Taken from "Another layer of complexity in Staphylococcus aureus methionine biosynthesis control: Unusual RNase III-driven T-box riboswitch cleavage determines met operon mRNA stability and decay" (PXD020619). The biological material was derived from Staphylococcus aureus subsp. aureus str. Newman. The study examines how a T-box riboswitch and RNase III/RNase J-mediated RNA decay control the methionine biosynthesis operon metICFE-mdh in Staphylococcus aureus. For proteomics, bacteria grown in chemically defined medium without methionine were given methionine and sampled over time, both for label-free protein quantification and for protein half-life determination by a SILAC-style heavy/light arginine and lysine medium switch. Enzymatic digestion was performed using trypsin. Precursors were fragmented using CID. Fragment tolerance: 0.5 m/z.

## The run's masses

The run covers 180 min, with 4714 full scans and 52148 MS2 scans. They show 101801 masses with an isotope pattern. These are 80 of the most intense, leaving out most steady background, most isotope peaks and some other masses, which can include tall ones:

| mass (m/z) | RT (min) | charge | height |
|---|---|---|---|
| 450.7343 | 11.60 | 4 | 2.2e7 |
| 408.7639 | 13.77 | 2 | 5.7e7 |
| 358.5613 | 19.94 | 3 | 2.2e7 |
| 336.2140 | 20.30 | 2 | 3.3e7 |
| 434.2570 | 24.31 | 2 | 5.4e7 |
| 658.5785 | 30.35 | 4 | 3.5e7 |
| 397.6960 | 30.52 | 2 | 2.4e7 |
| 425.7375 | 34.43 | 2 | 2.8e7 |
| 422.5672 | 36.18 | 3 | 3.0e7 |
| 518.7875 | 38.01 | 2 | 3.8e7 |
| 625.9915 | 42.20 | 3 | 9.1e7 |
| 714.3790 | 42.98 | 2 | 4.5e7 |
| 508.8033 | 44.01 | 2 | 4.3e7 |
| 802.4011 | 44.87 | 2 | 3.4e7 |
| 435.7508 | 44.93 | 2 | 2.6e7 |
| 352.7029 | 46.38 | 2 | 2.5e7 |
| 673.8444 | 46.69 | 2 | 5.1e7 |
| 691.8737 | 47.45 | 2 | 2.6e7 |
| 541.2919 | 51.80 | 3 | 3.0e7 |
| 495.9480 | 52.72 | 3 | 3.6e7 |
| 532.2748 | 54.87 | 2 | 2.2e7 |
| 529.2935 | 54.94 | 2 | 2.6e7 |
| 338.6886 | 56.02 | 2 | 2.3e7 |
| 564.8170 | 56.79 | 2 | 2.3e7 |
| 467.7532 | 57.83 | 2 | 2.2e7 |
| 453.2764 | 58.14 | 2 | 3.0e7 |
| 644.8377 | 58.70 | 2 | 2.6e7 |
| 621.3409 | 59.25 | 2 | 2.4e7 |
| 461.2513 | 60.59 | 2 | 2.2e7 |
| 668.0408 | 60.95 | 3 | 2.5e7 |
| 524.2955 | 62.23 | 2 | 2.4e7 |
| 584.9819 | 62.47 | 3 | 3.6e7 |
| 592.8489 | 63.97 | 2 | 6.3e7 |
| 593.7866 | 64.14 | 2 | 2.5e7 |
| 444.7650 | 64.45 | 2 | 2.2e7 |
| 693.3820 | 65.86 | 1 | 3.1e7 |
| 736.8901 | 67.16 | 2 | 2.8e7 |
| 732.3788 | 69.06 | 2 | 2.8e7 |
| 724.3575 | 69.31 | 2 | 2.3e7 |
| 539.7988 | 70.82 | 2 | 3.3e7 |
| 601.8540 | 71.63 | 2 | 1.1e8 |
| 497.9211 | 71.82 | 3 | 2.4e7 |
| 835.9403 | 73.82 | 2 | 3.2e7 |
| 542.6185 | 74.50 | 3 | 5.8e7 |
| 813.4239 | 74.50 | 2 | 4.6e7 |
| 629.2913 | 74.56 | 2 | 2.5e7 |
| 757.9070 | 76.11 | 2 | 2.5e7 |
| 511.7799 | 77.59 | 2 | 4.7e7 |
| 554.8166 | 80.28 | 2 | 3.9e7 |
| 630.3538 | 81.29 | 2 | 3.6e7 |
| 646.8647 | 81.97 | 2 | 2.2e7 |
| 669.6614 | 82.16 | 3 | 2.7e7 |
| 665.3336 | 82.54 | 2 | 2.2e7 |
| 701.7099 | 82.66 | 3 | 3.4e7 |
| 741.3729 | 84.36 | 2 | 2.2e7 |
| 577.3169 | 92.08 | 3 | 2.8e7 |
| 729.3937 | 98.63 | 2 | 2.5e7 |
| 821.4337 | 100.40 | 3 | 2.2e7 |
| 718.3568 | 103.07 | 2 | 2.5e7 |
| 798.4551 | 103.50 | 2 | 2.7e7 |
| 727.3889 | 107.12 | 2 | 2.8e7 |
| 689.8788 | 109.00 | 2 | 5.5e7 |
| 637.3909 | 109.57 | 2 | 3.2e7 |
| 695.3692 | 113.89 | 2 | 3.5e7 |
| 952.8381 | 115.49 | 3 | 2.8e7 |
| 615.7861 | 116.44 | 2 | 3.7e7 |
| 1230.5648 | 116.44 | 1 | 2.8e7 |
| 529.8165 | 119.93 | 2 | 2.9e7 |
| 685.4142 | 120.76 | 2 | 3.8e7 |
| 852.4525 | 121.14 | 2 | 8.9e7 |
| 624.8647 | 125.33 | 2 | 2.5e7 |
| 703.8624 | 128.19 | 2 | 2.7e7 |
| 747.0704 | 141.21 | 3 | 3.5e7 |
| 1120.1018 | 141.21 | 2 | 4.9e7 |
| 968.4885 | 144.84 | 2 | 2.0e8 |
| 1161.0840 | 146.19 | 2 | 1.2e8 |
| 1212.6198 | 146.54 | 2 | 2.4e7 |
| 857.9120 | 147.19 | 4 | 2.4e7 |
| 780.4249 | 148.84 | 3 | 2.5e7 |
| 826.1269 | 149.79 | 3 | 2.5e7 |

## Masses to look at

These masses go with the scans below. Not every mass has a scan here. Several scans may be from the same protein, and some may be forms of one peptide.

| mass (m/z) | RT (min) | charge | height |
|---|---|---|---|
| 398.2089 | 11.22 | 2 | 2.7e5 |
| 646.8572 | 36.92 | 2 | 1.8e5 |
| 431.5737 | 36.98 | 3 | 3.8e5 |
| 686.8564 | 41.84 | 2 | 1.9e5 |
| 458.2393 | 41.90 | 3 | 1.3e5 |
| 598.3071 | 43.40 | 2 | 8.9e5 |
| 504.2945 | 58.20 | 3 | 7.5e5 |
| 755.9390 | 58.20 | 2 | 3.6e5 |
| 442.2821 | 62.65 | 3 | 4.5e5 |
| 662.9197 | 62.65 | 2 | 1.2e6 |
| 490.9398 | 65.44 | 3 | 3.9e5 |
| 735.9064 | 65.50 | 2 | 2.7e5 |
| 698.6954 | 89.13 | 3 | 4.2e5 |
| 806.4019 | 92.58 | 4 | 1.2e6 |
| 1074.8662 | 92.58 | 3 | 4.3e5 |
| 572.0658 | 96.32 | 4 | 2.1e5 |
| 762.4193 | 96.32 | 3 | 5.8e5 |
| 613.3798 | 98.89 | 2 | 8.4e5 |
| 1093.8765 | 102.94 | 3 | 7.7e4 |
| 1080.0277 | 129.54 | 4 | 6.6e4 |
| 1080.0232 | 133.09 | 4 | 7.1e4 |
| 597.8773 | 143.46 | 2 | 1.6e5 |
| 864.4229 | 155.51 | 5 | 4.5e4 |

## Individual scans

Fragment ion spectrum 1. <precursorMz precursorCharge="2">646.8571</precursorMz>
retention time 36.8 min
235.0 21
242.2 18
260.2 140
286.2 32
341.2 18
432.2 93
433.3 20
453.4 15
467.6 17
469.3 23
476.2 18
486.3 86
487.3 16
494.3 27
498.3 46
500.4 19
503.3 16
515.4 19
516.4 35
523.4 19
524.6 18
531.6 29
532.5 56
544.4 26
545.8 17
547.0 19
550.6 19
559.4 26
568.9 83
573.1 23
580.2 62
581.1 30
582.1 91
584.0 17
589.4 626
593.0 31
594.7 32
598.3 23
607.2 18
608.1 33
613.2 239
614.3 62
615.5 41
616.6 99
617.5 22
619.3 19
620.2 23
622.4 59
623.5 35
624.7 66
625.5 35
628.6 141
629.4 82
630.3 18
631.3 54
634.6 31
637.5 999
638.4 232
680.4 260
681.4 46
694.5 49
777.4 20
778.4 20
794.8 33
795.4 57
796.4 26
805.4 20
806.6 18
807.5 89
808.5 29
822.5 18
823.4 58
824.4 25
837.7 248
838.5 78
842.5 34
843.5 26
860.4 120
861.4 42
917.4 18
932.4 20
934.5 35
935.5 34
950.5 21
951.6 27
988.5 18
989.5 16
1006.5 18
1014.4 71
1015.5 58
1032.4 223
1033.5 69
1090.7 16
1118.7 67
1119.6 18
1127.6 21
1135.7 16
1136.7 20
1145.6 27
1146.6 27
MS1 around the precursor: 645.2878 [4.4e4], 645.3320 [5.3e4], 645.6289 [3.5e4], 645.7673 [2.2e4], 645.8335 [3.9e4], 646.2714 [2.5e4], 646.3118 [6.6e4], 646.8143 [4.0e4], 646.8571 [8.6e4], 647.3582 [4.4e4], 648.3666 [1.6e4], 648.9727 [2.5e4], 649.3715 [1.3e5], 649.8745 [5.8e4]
Explained peaks:
- 486.3: y_4
- 680.4: y_6 +GH
- 795.4: y_7 +D
- 951.6: y_8 +R
- 589.4: y_10^2 +II
- 498.3: b_4
- 613.2: b_5 +D
- 807.5: b_7 +GH
- 1118.7: b_10 +PTL
- 469.3: y_4-17
- 777.4: y_7-18
- 934.5: y_8-17
- 637.5: precursor-18^2
- 487.3: y_4 isotope
- 614.3: b_5 isotope
- 681.4: y_6 isotope
- 796.4: y_7 isotope
- 808.5: b_7 isotope
- 1119.6: b_10 isotope
Peptide call: DIIRDGHPTLR - 0.99
From: Peptide deformylase (def, P68826)

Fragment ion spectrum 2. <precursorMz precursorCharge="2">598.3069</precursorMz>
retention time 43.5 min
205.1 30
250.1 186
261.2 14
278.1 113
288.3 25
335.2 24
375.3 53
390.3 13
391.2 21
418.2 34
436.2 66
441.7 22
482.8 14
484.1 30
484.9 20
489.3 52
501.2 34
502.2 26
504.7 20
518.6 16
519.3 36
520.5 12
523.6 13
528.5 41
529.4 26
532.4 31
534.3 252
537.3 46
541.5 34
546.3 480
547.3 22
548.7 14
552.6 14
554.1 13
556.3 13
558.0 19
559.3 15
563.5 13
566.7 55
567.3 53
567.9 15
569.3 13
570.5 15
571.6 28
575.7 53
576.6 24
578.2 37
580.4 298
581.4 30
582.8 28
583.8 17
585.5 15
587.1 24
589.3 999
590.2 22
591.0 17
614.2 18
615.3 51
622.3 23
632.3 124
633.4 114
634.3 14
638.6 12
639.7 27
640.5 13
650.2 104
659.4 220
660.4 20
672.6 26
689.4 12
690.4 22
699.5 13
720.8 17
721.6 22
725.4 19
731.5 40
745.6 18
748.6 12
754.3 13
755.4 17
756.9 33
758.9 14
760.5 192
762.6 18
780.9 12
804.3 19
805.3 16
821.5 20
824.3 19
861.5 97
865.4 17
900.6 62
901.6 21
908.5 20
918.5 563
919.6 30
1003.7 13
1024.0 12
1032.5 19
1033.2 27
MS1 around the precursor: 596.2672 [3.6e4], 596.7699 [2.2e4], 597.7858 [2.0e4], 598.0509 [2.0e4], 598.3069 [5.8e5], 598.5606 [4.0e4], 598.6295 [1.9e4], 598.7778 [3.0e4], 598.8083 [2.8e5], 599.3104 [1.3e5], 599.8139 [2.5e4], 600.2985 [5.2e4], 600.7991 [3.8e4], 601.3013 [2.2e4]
Explained peaks:
- 288.3: y_2 +LR
- 375.3: y_3 +S
- 489.3: y_4 +N
- 546.3: y_5 +G
- 659.4: y_6 +L
- 760.5: y_7 +T
- 861.5: y_8 +T
- 918.5: y_9 +G
- 278.1: b_2 +[Carbamidomethyl]-GY
- 335.2: b_3 +G
- 436.2: b_4 +T
- 537.3: b_5 +T
- 650.2: b_6 +L
- 821.5: b_8 +GN
- 908.5: b_9 +S
- 418.2: b_4-18
- 519.3: b_5-18
- 632.3: b_6-18
- 250.1: a_2
- 589.3: precursor-18^2
- 547.3: y_5 isotope
- 660.4: y_6 isotope
- 919.6: y_9 isotope
Peptide call: [Carbamidomethyl]-GYGTTLGNSLR - 0.60
From: DNA-directed RNA polymerase subunit alpha (rpoA, A6QJ66), if the peptide is right

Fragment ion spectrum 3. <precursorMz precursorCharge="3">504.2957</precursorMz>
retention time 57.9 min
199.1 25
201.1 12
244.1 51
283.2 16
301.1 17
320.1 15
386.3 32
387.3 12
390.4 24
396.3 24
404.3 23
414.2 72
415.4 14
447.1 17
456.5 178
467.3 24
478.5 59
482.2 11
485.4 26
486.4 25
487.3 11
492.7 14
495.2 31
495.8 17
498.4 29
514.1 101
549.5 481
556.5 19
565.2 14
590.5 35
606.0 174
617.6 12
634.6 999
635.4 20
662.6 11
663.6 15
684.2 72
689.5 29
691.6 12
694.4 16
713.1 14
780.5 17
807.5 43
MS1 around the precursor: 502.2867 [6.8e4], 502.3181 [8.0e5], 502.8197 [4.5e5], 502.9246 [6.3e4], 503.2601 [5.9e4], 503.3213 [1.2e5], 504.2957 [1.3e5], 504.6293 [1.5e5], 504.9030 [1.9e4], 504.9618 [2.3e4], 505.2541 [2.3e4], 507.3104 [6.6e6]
Explained peaks:
- 390.4: y_3 +SKR
- 478.5: y_8^2
- 514.1: y_9^2 +A
- 549.5: y_10^2 +A
- 606.0: y_11^2 +L
- 634.6: y_12^2 +G
- 684.2: y_13^2 +V
- 456.5: y_13^3
- 244.1: b_3 +SGV
- 414.2: b_5 +GL
- 396.3: b_5-18
- 467.3: b_6-18
- 386.3: a_5
- 498.4: precursor-18^3
- 415.4: b_5 isotope
Peptide call: SGVGLAAPQINISKR - 0.99
From: Peptide deformylase (def, P68826)

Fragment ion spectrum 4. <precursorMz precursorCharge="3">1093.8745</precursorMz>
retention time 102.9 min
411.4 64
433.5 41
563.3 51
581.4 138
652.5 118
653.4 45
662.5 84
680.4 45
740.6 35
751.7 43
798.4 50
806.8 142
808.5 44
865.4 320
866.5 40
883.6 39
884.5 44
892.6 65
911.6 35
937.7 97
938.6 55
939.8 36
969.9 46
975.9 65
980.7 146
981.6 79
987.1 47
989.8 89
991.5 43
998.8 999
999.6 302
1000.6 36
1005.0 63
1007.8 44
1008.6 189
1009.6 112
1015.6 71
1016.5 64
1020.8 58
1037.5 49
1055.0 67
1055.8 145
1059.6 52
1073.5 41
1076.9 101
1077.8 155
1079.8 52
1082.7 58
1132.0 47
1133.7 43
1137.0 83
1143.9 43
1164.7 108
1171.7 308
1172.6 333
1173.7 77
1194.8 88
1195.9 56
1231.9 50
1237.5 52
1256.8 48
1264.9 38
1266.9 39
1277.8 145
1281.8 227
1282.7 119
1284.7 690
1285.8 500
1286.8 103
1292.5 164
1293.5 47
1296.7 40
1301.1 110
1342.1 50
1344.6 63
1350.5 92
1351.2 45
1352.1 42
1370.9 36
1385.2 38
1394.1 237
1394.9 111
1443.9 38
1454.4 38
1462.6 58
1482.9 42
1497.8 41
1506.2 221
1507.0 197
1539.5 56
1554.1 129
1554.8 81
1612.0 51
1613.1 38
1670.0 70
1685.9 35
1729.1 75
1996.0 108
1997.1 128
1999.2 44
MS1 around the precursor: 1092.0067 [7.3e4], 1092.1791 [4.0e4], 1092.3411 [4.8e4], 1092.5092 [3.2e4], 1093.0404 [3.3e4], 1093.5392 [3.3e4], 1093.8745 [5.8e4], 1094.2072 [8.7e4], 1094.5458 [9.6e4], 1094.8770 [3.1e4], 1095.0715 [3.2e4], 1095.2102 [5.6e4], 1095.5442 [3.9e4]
Explained peaks:
- 411.4: y_3 +VHR
- 652.5: y_6 +AGL
- 751.7: y_7 +V
- 865.4: y_8 +N
- 433.5: y_8^2
- 980.7: y_9 +D
- 1194.8: y_11 +VD
- 1281.8: y_12 +S
- 1554.8: y_14 +C[Carbamidomethyl]L
- 1612.0: y_15 +G
- 806.8: y_15^2
- 1996.0: y_19
- 998.8: y_19^2
- 1055.0: y_20^2 +L
- 1137.0: y_21^2 +Y
- 1301.1: y_24^2 +QEA
- 1394.1: y_26^2 +SV
- 680.4: b_6
- 808.5: b_7 +Q
- 937.7: b_8 +E
- 1008.6: b_9 +A
- 1171.7: b_10 +Y
- 1284.7: b_11 +L
- 1482.9: b_13 +PT
- 1999.2: b_18
- 989.8: y_19-18^2
- 662.5: b_6-18
- 581.4: y_5 or b_5
- 1350.5: y_25^2 or b_25^2
- 653.4: y_6 isotope
- 866.5: y_8 isotope
- 938.6: b_8 isotope
- 981.6: y_9 isotope
- 1009.6: b_9 isotope
- 1195.9: y_11 isotope
- 1282.7: y_12 isotope
- 1285.8: b_11 isotope
- 1613.1: y_15 isotope
- 1997.1: y_19 isotope
Peptide call: [Carbamidomethyl]-IVSHSVQEAYLPTGEGC[Carbamidomethyl]LSVDDNVAGLVHR - 0.60 / IVSH[Carbamidomethyl]SVQEAYLPTGEGC[Carbamidomethyl]LSVDDNVAGLVHR - 0.10
Same sequence; the site is what is uncertain.
From: Peptide deformylase (def, P68826), if the peptide is right

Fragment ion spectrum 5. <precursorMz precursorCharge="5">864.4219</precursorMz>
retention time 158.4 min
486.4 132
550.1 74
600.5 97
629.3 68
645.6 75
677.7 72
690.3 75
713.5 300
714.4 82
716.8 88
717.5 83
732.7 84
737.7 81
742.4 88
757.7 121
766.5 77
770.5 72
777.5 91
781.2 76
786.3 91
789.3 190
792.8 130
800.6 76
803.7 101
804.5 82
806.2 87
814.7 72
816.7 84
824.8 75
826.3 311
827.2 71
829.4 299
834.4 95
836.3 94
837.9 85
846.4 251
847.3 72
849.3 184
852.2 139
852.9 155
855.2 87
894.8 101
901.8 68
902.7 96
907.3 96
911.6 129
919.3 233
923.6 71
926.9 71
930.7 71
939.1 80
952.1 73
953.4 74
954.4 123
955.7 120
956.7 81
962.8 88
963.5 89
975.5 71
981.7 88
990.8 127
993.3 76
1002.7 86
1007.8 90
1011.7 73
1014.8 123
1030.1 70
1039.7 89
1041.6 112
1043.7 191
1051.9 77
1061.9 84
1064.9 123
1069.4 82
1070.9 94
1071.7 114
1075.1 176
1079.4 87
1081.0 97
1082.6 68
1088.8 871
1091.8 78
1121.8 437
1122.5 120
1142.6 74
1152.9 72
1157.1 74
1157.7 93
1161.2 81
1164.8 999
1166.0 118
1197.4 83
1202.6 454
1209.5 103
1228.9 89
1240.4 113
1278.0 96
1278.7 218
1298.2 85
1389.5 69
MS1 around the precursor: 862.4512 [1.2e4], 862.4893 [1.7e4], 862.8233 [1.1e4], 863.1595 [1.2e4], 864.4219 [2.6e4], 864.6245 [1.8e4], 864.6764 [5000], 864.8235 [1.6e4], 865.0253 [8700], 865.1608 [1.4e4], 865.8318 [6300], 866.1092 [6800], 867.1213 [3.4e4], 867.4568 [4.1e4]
Explained peaks:
- 486.4: y_4
- 600.5: y_5 +N
- 713.5: y_6 +L
- 826.3: y_7 +I
- 1197.4: b_21^2
- 1298.2: b_23^2 +SD
- 1088.8: b_29^3
- 1121.8: b_30^3 +V
- 1164.8: b_31^3 +E
- 1202.6: b_32^3 +I
- 714.4: y_6 isotope
- 827.2: y_7 isotope
Peptide call: IYSEEDKTLEIDVRDEGEVTASDITHDSDVEILNPELK at M+1 - 0.90
From: DNA-directed RNA polymerase subunit alpha (rpoA, A6QJ66)

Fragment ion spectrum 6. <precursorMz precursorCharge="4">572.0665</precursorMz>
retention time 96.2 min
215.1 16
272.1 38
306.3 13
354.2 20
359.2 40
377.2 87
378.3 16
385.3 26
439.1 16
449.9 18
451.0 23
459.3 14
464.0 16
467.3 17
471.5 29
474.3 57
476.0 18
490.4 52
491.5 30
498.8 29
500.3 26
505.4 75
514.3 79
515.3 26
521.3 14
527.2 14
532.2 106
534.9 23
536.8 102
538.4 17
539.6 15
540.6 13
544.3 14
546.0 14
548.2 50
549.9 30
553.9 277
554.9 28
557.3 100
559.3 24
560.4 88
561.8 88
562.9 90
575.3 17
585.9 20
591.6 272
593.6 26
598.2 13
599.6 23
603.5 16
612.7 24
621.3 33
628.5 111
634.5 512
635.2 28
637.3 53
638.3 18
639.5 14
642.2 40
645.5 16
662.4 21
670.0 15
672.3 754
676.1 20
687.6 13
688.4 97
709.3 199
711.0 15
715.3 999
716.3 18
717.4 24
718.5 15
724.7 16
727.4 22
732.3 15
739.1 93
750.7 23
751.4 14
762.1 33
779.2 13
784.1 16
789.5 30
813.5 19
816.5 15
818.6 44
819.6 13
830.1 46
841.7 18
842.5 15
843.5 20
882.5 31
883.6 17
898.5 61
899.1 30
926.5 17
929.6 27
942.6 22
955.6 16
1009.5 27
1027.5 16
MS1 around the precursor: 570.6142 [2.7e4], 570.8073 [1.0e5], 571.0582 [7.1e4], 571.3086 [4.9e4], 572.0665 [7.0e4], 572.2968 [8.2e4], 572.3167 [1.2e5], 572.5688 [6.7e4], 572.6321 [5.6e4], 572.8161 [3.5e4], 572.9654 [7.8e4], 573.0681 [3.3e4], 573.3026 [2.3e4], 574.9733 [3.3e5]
Explained peaks:
- 377.2: y_3 +AMR
- 490.4: y_4 +I
- 830.1: y_14^2
- 553.9: y_14^3
- 591.6: y_15^3 +L
- 634.5: y_16^3 +E
- 672.3: y_17^3 +L
- 715.3: y_18^3 +E
- 739.1: y_19^3 +A
- 272.1: b_3 +AAE
- 385.3: b_4 +L
- 514.3: b_5 +E
- 561.8: b_15^3
- 359.2: y_3-18
- 628.5: y_16-18^3
- 709.3: y_18-18^3
- 378.3: y_3 isotope
- 515.3: b_5 isotope
Peptide call: AAELELPLTKEEKETLIAMR - 0.99
From: Peptide deformylase (def, P68826)

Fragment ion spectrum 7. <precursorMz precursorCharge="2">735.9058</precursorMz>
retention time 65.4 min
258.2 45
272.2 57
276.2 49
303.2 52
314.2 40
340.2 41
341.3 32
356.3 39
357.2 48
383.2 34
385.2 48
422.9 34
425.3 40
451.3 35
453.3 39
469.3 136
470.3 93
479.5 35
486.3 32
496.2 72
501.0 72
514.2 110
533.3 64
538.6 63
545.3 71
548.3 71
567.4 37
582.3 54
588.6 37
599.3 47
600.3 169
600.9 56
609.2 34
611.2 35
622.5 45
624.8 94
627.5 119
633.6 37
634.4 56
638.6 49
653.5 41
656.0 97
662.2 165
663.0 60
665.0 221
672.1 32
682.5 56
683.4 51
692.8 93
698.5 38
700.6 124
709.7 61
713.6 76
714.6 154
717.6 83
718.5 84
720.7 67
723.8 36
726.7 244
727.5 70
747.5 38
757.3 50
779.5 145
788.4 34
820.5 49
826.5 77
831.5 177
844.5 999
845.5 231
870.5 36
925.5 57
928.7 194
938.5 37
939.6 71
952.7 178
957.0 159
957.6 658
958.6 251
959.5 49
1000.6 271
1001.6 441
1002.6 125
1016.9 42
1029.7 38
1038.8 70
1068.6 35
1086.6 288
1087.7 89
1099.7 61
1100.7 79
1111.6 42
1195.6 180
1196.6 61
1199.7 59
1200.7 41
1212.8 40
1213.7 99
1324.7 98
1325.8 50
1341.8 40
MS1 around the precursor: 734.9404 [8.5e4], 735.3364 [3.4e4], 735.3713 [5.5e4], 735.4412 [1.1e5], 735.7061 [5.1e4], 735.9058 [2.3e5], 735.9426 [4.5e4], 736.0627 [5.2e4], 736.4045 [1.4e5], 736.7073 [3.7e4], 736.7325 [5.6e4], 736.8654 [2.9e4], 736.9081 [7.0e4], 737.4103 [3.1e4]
Relative to scan 6, the neutral mass is about 814.44 Da lighter. Recurring here: scan 6's b_3, b_4 and b_5.
Explained peaks:
- 276.2: y_2 +EK
- 533.3: y_4 +KE
- 634.4: y_5 +T
- 747.5: y_6 +L
- 844.5: y_7 +P
- 957.6: y_8 +L
- 1086.6: y_9 +E
- 1199.7: y_10 +L
- 600.3: y_10^2
- 665.0: y_11^2 +E
- 700.6: y_12^2 +A
- 272.2: b_3 +AAE
- 385.2: b_4 +L
- 514.2: b_5 +E
- 627.5: b_6 +L
- 938.5: b_9 +PLT
- 1195.6: b_11 +KE
- 1324.7: b_12 +E
- 258.2: y_2-18
- 826.5: y_7-18
- 939.6: y_8-18
- 1068.6: y_9-18
- 656.0: y_11-18^2
- 496.2: b_5-18
- 357.2: a_4
- 486.3: a_5
- 845.5: y_7 isotope
- 958.6: y_8 isotope
- 1087.7: y_9 isotope
- 1196.6: b_11 isotope
- 1200.7: y_10 isotope
- 1325.8: b_12 isotope
Peptide call: AAELELPLTKEEK - 0.99
From: Peptide deformylase (def, P68826)

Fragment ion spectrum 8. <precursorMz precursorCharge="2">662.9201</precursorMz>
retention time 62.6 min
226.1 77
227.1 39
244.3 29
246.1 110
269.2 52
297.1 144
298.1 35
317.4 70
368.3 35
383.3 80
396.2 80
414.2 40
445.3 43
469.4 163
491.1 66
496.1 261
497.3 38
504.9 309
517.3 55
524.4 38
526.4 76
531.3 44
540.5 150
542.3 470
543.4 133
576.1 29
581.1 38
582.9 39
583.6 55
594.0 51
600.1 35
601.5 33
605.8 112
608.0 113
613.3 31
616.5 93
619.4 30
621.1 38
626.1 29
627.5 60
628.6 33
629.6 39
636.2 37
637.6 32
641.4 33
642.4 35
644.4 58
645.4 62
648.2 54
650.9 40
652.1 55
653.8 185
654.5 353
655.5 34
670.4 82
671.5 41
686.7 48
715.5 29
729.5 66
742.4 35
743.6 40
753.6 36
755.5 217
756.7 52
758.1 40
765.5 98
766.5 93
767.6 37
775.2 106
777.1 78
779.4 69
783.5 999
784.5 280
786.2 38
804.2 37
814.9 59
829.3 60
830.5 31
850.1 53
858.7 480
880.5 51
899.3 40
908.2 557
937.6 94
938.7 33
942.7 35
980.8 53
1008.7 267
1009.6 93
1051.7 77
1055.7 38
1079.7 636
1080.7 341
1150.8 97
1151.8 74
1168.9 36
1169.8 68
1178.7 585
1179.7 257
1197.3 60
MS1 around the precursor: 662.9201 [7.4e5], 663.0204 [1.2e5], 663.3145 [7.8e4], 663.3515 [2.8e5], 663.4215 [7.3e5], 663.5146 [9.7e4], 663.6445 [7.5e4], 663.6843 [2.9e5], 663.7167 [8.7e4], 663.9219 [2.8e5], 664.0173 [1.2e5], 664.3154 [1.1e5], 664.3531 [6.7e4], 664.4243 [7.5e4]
Explained peaks:
- 246.1: y_2 +VK
- 317.4: y_3 +A
- 445.3: y_5 +GA
- 542.3: y_6 +P
- 742.4: y_8 +SL
- 942.7: y_10 +LS
- 1055.7: y_11 +L
- 1168.9: y_12 +I
- 383.3: b_3 +RIL
- 670.4: b_6 +LSS
- 783.5: b_7 +L
- 880.5: b_8 +P
- 937.6: b_9 +G
- 469.4: b_9^2
- 1008.7: b_10 +A
- 504.9: b_10^2
- 1079.7: b_11 +A
- 540.5: b_11^2
- 1178.7: b_12 +V
- 765.5: b_7-18
- 755.5: a_7
- 1150.8: y_12-18 or a_12
- 653.8: precursor-18^2
- 543.4: y_6 isotope
- 671.5: b_6 isotope
- 784.5: b_7 isotope
- 938.7: b_9 isotope
- 1009.6: b_10 isotope
- 1080.7: b_11 isotope
- 1179.7: b_12 isotope
Peptide call: RILLSSLPGAAVK - 0.99
From: DNA-directed RNA polymerase subunit alpha (rpoA, A6QJ66)

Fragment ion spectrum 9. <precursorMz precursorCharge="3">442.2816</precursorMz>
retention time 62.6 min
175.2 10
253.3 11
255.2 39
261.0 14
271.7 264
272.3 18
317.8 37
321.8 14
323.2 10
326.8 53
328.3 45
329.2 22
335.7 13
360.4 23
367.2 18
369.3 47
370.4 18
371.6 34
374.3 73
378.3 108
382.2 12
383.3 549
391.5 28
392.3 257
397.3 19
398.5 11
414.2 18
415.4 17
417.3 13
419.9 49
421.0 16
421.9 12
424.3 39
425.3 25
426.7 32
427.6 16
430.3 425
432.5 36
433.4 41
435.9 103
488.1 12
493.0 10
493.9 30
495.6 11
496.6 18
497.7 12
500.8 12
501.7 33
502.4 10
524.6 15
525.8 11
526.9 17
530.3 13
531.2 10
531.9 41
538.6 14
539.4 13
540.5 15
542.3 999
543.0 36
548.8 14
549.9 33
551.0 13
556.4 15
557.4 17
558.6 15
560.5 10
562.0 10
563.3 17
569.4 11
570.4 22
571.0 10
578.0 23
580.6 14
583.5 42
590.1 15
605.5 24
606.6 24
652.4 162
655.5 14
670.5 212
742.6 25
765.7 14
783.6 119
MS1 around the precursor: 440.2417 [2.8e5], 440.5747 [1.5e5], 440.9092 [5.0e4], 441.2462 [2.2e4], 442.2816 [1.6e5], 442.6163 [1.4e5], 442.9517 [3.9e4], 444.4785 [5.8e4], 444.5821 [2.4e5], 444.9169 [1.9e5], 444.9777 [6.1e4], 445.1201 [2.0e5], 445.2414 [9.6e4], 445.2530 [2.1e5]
The same neutral mass as scan 8, in a different charge state and at about the same time. The peaks in common include scan 8's b_3, b_6, b_7, y_6 and y_8.
Explained peaks:
- 542.3: y_6
- 271.7: y_6^2
- 328.3: y_7^2 +L
- 742.6: y_8 +S
- 383.3: b_3 +RIL
- 583.5: b_5 +LS
- 670.5: b_6 +S
- 783.6: b_7 +L
- 392.3: b_7^2
- 652.4: b_6-18
Peptide call: RILLSSLPGAAVK - 0.99
From: DNA-directed RNA polymerase subunit alpha (rpoA, A6QJ66)

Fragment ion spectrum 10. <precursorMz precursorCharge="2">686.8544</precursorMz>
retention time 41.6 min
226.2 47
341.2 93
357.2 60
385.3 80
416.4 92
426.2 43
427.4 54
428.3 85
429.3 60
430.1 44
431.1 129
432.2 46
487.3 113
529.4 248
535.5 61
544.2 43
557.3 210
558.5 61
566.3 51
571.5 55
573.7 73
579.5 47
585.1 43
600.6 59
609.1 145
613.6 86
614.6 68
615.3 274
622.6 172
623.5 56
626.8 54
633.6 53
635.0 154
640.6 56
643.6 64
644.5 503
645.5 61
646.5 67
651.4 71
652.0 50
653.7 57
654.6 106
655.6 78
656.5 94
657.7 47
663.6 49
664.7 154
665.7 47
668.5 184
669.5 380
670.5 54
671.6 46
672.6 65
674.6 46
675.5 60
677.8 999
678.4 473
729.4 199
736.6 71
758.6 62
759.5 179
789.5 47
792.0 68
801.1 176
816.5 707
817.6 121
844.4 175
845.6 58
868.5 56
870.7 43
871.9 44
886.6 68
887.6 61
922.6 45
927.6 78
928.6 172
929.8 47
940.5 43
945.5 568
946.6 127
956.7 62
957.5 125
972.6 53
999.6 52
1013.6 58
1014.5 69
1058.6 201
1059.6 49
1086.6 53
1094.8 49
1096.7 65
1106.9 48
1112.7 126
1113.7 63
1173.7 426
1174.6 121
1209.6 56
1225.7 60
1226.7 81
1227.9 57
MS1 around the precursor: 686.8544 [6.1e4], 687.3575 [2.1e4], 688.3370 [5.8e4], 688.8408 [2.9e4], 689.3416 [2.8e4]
Explained peaks:
- 416.4: y_3 +QLR
- 529.4: y_4 +I
- 644.5: y_5 +D
- 759.5: y_6 +N[Deamidated]
- 816.5: y_7 +G
- 945.5: y_8 +E
- 1058.6: y_9 +I
- 1173.7: y_10 +D
- 428.3: b_4
- 557.3: b_5 +E
- 729.4: b_7 +GN[Deamidated]
- 844.4: b_8 +D
- 957.5: b_9 +I
- 927.6: y_8-18
- 928.6: y_8-17
- 940.5: b_9-17
- 677.8: precursor-18^2
- 558.5: b_5 isotope
- 645.5: y_5 isotope
- 817.6: y_7 isotope
- 845.6: b_8 isotope
- 946.6: y_8 isotope
- 1059.6: y_9 isotope
- 1174.6: y_10 isotope
Peptide call: AKDIEGN[Deamidated]DIQLR - 0.98
From: Peptide deformylase (def, P68826)

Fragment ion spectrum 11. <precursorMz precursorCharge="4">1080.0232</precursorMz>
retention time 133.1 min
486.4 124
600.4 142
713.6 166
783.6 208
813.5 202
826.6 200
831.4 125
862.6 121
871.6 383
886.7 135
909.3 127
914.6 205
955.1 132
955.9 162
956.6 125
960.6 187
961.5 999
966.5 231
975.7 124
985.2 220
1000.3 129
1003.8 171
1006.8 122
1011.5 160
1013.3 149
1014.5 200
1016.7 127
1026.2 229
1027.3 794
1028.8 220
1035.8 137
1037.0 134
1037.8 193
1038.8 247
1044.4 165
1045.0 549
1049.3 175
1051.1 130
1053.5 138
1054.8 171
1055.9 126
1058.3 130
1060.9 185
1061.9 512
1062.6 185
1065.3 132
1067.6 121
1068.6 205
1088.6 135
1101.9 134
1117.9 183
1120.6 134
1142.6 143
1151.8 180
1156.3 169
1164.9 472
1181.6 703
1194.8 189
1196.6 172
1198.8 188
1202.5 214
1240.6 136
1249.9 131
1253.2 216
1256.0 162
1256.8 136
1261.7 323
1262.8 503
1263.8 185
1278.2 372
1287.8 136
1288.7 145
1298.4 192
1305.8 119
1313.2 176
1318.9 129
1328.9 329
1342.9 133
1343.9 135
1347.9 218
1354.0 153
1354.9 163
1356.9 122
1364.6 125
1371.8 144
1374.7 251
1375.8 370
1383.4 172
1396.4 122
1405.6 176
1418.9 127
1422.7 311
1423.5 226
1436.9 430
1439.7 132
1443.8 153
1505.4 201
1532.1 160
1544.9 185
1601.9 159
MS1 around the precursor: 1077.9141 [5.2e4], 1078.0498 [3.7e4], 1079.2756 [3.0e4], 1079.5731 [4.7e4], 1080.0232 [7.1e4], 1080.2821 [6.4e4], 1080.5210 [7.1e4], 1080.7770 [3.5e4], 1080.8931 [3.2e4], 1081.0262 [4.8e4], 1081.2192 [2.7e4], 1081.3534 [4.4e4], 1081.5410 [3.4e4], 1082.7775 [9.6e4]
Explained peaks:
- 486.4: y_4
- 600.4: y_5 +N
- 713.6: y_6 +L
- 826.6: y_7 +I
- 1054.8: y_9 +VE
- 1371.8: y_12 +DSD
- 1049.3: y_19^2
- 1256.0: y_23^2
- 961.5: y_26^3 +VRD
- 966.5: b_8
- 1436.9: b_12
- 1061.9: b_18^2
- 1240.6: b_22^2
- 1298.4: b_23^2 +D
- 1354.9: b_24^2 +I
- 1164.9: b_31^3
- 1278.2: b_34^3 +ILN
- 1055.9: y_9 isotope
Peptide call: IYSEEDKTLEIDVRDEGEVTASDITHDSDVEILNPELK - 0.99
From: DNA-directed RNA polymerase subunit alpha (rpoA, A6QJ66)

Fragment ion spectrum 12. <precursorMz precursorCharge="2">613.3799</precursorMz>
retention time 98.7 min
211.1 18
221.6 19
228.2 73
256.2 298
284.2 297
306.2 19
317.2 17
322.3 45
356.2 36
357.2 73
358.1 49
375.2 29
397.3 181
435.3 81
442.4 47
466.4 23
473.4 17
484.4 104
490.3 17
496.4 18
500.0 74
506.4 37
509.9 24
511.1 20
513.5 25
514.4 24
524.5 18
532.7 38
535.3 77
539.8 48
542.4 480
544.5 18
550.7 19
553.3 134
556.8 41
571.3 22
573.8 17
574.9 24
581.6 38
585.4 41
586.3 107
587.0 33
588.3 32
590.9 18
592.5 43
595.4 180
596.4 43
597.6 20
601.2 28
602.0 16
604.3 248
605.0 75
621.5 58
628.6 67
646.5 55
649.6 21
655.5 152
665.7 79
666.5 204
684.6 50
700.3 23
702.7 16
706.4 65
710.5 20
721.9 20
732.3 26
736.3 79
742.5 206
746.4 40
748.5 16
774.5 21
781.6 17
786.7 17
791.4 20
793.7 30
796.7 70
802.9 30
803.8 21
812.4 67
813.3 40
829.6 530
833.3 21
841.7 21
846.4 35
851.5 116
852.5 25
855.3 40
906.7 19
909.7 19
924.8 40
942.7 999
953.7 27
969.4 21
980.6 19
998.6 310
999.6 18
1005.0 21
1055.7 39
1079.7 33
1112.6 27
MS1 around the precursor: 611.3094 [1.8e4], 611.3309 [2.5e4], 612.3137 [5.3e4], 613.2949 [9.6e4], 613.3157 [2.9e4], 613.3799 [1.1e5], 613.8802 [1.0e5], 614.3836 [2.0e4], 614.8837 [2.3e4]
Compared with scan 9, the neutral mass is about 99.08 Da lighter. Recurring here: scan 9's y_6 and y_8. Moved by the same mass: scan 9's b_3 to 284.2 (b_2 here), b_5 to 484.4 (b_4 here), b_6 to 571.3 (b_5 here), b_7 to 684.6 (b_6 here).
Explained peaks:
- 317.2: y_3 +AVK
- 542.4: y_6 +PGA
- 655.5: y_7 +L
- 742.5: y_8 +S
- 829.6: y_9 +S
- 942.7: y_10 +L
- 1055.7: y_11 +L
- 284.2: b_2 +[Carbamidomethyl]-IL
- 397.3: b_3 +L
- 484.4: b_4 +S
- 571.3: b_5 +S
- 684.6: b_6 +L
- 1079.7: b_11
- 228.2: y_2-18
- 466.4: b_4-18
- 553.3: b_5-18
- 666.5: b_6-18
- 256.2: a_2
- 604.3: precursor-18^2
Peptide call: [Carbamidomethyl]-ILLSSLPGAAVK - 0.55
From: DNA-directed RNA polymerase subunit alpha (rpoA, A6QJ66), if the peptide is right

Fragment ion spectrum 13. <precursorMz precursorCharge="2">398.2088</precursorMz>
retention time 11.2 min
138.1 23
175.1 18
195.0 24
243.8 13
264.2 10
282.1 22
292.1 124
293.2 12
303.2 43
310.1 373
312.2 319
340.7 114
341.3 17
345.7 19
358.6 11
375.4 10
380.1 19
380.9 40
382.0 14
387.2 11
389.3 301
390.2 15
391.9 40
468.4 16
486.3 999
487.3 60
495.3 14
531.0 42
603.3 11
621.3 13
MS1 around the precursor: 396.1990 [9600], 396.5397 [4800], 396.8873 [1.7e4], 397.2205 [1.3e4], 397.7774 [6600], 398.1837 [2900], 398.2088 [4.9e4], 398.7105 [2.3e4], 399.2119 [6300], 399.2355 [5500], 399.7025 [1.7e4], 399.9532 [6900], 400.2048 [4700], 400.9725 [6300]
Against scan 1, the neutral mass is about 497.30 Da lighter. Recurring here: that scan's y_4. Moved by the same mass, divided by the ion's charge: that scan's b_7 to 310.1 (b_3 here), y_10^2 to 340.7 (y_6^2 here).
Explained peaks:
- 486.3: y_4
- 312.2: y_5^2 +H
- 340.7: y_6^2 +G
- 310.1: b_3 +DGH
- 303.2: y_5-18^2
- 292.1: b_3-18
- 282.1: a_3
- 487.3: y_4 isotope
Peptide call: DGHPTLR - 0.99
From: Peptide deformylase (def, P68826)

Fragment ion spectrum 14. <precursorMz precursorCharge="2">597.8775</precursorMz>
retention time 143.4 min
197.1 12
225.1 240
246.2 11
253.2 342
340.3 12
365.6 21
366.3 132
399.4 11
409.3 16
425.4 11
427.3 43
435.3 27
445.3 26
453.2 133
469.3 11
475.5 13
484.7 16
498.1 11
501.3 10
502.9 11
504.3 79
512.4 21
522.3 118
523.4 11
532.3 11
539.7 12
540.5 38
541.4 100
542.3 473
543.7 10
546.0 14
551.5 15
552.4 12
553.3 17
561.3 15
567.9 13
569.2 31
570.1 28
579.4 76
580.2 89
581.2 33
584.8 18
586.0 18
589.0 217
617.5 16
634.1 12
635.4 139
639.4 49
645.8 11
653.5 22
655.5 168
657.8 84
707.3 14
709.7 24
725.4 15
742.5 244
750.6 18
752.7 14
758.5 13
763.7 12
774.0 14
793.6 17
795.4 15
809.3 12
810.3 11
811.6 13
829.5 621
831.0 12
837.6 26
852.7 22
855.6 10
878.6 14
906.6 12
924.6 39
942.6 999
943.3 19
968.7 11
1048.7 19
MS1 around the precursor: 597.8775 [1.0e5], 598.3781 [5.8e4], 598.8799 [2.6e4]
Compared with scan 9, this peptide measures about 130.08 Da lighter. Shared peaks include scan 9's y_6 and y_8. Shifted by that mass: that scan's b_3 to 253.2 (b_2 here), b_5 to 453.2 (b_4 here), b_6 to 540.5 (b_5 here), b_7 to 653.5 (b_6 here).
Explained peaks:
- 445.3: y_5
- 542.3: y_6 +P
- 655.5: y_7 +L
- 742.5: y_8 +S
- 829.5: y_9 +S
- 942.6: y_10 +L
- 253.2: b_2 +[Delta:H(2)C(2)]-IL
- 366.3: b_3 +L
- 453.2: b_4 +S
- 540.5: b_5 +S
- 653.5: b_6 +L
- 427.3: y_5-18
- 924.6: y_10-18
- 435.3: b_4-18
- 522.3: b_5-18
- 635.4: b_6-18
- 225.1: a_2
- 512.4: a_5
- 589.0: precursor-18^2
- 523.4: b_5-18 isotope
Peptide call: [Delta:H(2)C(2)]-ILLSSLPGAAVK - 0.60
From: DNA-directed RNA polymerase subunit alpha (rpoA, A6QJ66), if the peptide is right

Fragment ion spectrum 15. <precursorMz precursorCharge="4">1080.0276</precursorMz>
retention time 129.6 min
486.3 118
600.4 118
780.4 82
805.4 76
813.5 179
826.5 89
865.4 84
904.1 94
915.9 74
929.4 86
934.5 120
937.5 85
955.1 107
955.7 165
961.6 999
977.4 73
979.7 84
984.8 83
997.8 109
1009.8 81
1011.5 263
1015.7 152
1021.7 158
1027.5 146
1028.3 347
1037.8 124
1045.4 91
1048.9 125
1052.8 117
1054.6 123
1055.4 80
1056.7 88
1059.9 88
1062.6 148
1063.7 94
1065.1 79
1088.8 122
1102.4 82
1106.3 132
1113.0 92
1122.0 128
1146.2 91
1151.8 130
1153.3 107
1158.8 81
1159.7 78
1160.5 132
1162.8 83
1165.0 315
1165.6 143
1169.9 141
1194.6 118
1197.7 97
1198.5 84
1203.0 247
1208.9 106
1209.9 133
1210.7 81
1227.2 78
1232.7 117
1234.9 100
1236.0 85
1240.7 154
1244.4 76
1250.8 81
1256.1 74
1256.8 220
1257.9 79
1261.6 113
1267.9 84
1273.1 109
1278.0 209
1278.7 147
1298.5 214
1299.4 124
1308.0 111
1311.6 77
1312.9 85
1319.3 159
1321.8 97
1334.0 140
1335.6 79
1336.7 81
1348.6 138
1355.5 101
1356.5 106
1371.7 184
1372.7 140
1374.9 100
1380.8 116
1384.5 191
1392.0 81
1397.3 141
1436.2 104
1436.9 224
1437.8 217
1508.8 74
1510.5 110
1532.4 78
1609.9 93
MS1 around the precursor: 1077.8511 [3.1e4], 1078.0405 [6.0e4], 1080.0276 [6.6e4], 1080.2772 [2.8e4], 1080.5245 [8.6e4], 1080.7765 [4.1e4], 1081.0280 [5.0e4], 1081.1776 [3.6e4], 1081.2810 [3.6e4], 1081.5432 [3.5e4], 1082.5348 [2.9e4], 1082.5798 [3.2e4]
Same precursor as scan 11, but 4 min earlier. Recurring here: scan 11's b_31^3, y_4, y_5, y_7, y_9, y_12, y_23^2 and y_26^3.
Explained peaks:
- 486.3: y_4
- 600.4: y_5 +N
- 826.5: y_7 +IL
- 955.7: y_8 +E
- 1054.6: y_9 +V
- 1169.9: y_10 +D
- 1256.8: y_11 +S
- 1371.7: y_12 +D
- 1508.8: y_13 +H
- 1609.9: y_14 +T
- 805.4: y_14^2
- 1256.1: y_23^2
- 1392.0: y_25^2 +RD
- 961.6: y_26^3 +V
- 865.4: b_7
- 1321.8: b_11
- 1436.9: b_12 +D
- 1240.7: b_22^2
- 1298.5: b_23^2 +D
- 1165.0: b_31^3
- 1257.9: y_11 isotope
- 1372.7: y_12 isotope
- 1437.8: b_12 isotope
Peptide call: IYSEEDKTLEIDVRDEGEVTASDITHDSDVEILNPELK - 0.99
From: DNA-directed RNA polymerase subunit alpha (rpoA, A6QJ66)

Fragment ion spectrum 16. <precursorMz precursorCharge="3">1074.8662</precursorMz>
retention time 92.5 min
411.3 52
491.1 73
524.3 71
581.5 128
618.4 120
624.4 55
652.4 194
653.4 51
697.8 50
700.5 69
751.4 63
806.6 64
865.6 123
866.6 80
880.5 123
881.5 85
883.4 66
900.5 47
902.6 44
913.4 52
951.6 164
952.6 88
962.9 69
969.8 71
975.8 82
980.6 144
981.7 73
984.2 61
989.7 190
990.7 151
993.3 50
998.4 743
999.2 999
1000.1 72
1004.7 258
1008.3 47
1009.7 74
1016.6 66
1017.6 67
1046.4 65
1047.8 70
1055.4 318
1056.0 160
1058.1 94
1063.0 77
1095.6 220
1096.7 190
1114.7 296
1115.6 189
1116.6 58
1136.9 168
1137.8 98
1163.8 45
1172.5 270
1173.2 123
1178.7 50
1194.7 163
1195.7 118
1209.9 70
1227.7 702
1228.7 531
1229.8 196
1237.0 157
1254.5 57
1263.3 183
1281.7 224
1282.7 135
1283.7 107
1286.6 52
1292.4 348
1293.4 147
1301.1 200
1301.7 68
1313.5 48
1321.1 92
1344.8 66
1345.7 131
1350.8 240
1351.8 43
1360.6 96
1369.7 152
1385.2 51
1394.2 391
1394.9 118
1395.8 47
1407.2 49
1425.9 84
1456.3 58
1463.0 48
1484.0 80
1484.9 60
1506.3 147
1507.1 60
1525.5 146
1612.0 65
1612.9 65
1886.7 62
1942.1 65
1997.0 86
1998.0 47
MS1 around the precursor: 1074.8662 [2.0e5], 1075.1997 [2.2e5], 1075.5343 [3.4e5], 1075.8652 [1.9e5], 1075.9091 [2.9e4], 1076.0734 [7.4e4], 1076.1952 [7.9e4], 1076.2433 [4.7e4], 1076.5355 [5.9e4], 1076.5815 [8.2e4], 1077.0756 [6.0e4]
Explained peaks:
- 411.3: y_3 +VHR
- 581.5: y_5 +GL
- 652.4: y_6 +A
- 865.6: y_8 +NV
- 980.6: y_9 +D
- 491.1: y_9^2
- 1095.6: y_10 +D
- 1194.7: y_11 +V
- 1281.7: y_12 +S
- 1394.9: y_13 +L
- 998.4: y_19^2
- 1055.4: y_20^2 +L
- 1136.9: y_21^2 +Y
- 1172.5: y_22^2 +A
- 1301.1: y_24^2 +QE
- 1394.2: y_26^2 +SV
- 880.5: b_8
- 951.6: b_9 +A
- 1114.7: b_10 +Y
- 1227.7: b_11 +L
- 1425.9: b_13 +PT
- 1942.1: b_18
- 1456.3: b_28^2
- 989.7: y_19-18^2
- 1237.0: y_23^2 or b_23^2
- 653.4: y_6 isotope
- 866.6: y_8 isotope
- 881.5: b_8 isotope
- 952.6: b_9 isotope
- 981.7: y_9 isotope
- 1096.7: y_10 isotope
- 1115.6: b_10 isotope
- 1195.7: y_11 isotope
- 1228.7: b_11 isotope
- 1282.7: y_12 isotope
- 1395.8: y_13 isotope
Peptide call: IVSHSVQEAYLPTGEGC[Carbamidomethyl]LSVDDNVAGLVHR - 0.99
From: Peptide deformylase (def, P68826)

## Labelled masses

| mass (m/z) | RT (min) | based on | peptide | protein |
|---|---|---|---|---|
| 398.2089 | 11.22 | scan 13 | DGHPTLR | def |
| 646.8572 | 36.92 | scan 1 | DIIRDGHPTLR | def |
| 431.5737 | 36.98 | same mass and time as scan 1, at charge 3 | DIIRDGHPTLR | def |
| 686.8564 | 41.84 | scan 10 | AKDIEGN[Deamidated]DIQLR | def |
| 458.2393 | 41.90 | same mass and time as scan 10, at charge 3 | AKDIEGN[Deamidated]DIQLR | def |
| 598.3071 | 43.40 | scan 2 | [Carbamidomethyl]-GYGTTLGNSLR (uncertain) | rpoA, if the peptide is right |
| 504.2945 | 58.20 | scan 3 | SGVGLAAPQINISKR | def |
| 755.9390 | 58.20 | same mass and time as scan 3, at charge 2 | SGVGLAAPQINISKR | def |
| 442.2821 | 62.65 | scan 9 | RILLSSLPGAAVK | rpoA |
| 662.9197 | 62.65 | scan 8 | RILLSSLPGAAVK | rpoA |
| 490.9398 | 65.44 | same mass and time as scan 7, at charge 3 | AAELELPLTKEEK | def |
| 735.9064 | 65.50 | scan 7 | AAELELPLTKEEK | def |
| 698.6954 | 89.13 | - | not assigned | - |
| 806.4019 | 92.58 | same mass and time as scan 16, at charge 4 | IVSHSVQEAYLPTGEGC[Carbamidomethyl]LSVDDNVAGLVHR | def |
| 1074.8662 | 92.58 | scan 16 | IVSHSVQEAYLPTGEGC[Carbamidomethyl]LSVDDNVAGLVHR | def |
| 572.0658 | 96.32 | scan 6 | AAELELPLTKEEKETLIAMR | def |
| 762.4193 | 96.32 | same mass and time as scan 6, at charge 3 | AAELELPLTKEEKETLIAMR | def |
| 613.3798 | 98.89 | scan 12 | [Carbamidomethyl]-ILLSSLPGAAVK (uncertain) | rpoA, if the peptide is right |
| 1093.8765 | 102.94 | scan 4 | [Carbamidomethyl]-IVSHSVQEAYLPTGEGC[Carbamidomethyl]LSVDDNVAGLVHR (uncertain) | def, if the peptide is right |
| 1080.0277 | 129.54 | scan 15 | IYSEEDKTLEIDVRDEGEVTASDITHDSDVEILNPELK | rpoA |
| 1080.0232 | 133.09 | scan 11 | IYSEEDKTLEIDVRDEGEVTASDITHDSDVEILNPELK | rpoA |
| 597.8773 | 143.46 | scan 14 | [Delta:H(2)C(2)]-ILLSSLPGAAVK (uncertain) | rpoA, if the peptide is right |
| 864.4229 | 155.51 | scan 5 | IYSEEDKTLEIDVRDEGEVTASDITHDSDVEILNPELK at M+1 | rpoA |

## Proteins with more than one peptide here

- Scans 1, 3, 6, 7, 10, 13 and 16: 7 peptides of Peptide deformylase (def, P68826). These scans cover residues 6-16, 19-38, 57-71, 95-124 and 132-143 of its 183 residues. Scan 4 may belong here too.
- Scans 5, 8, 9, 11 and 15: 2 peptides of DNA-directed RNA polymerase subunit alpha (rpoA, A6QJ66). These scans cover residues 42-54 and 89-126 of its 314 residues. Scans 2, 12 and 14 may belong here too.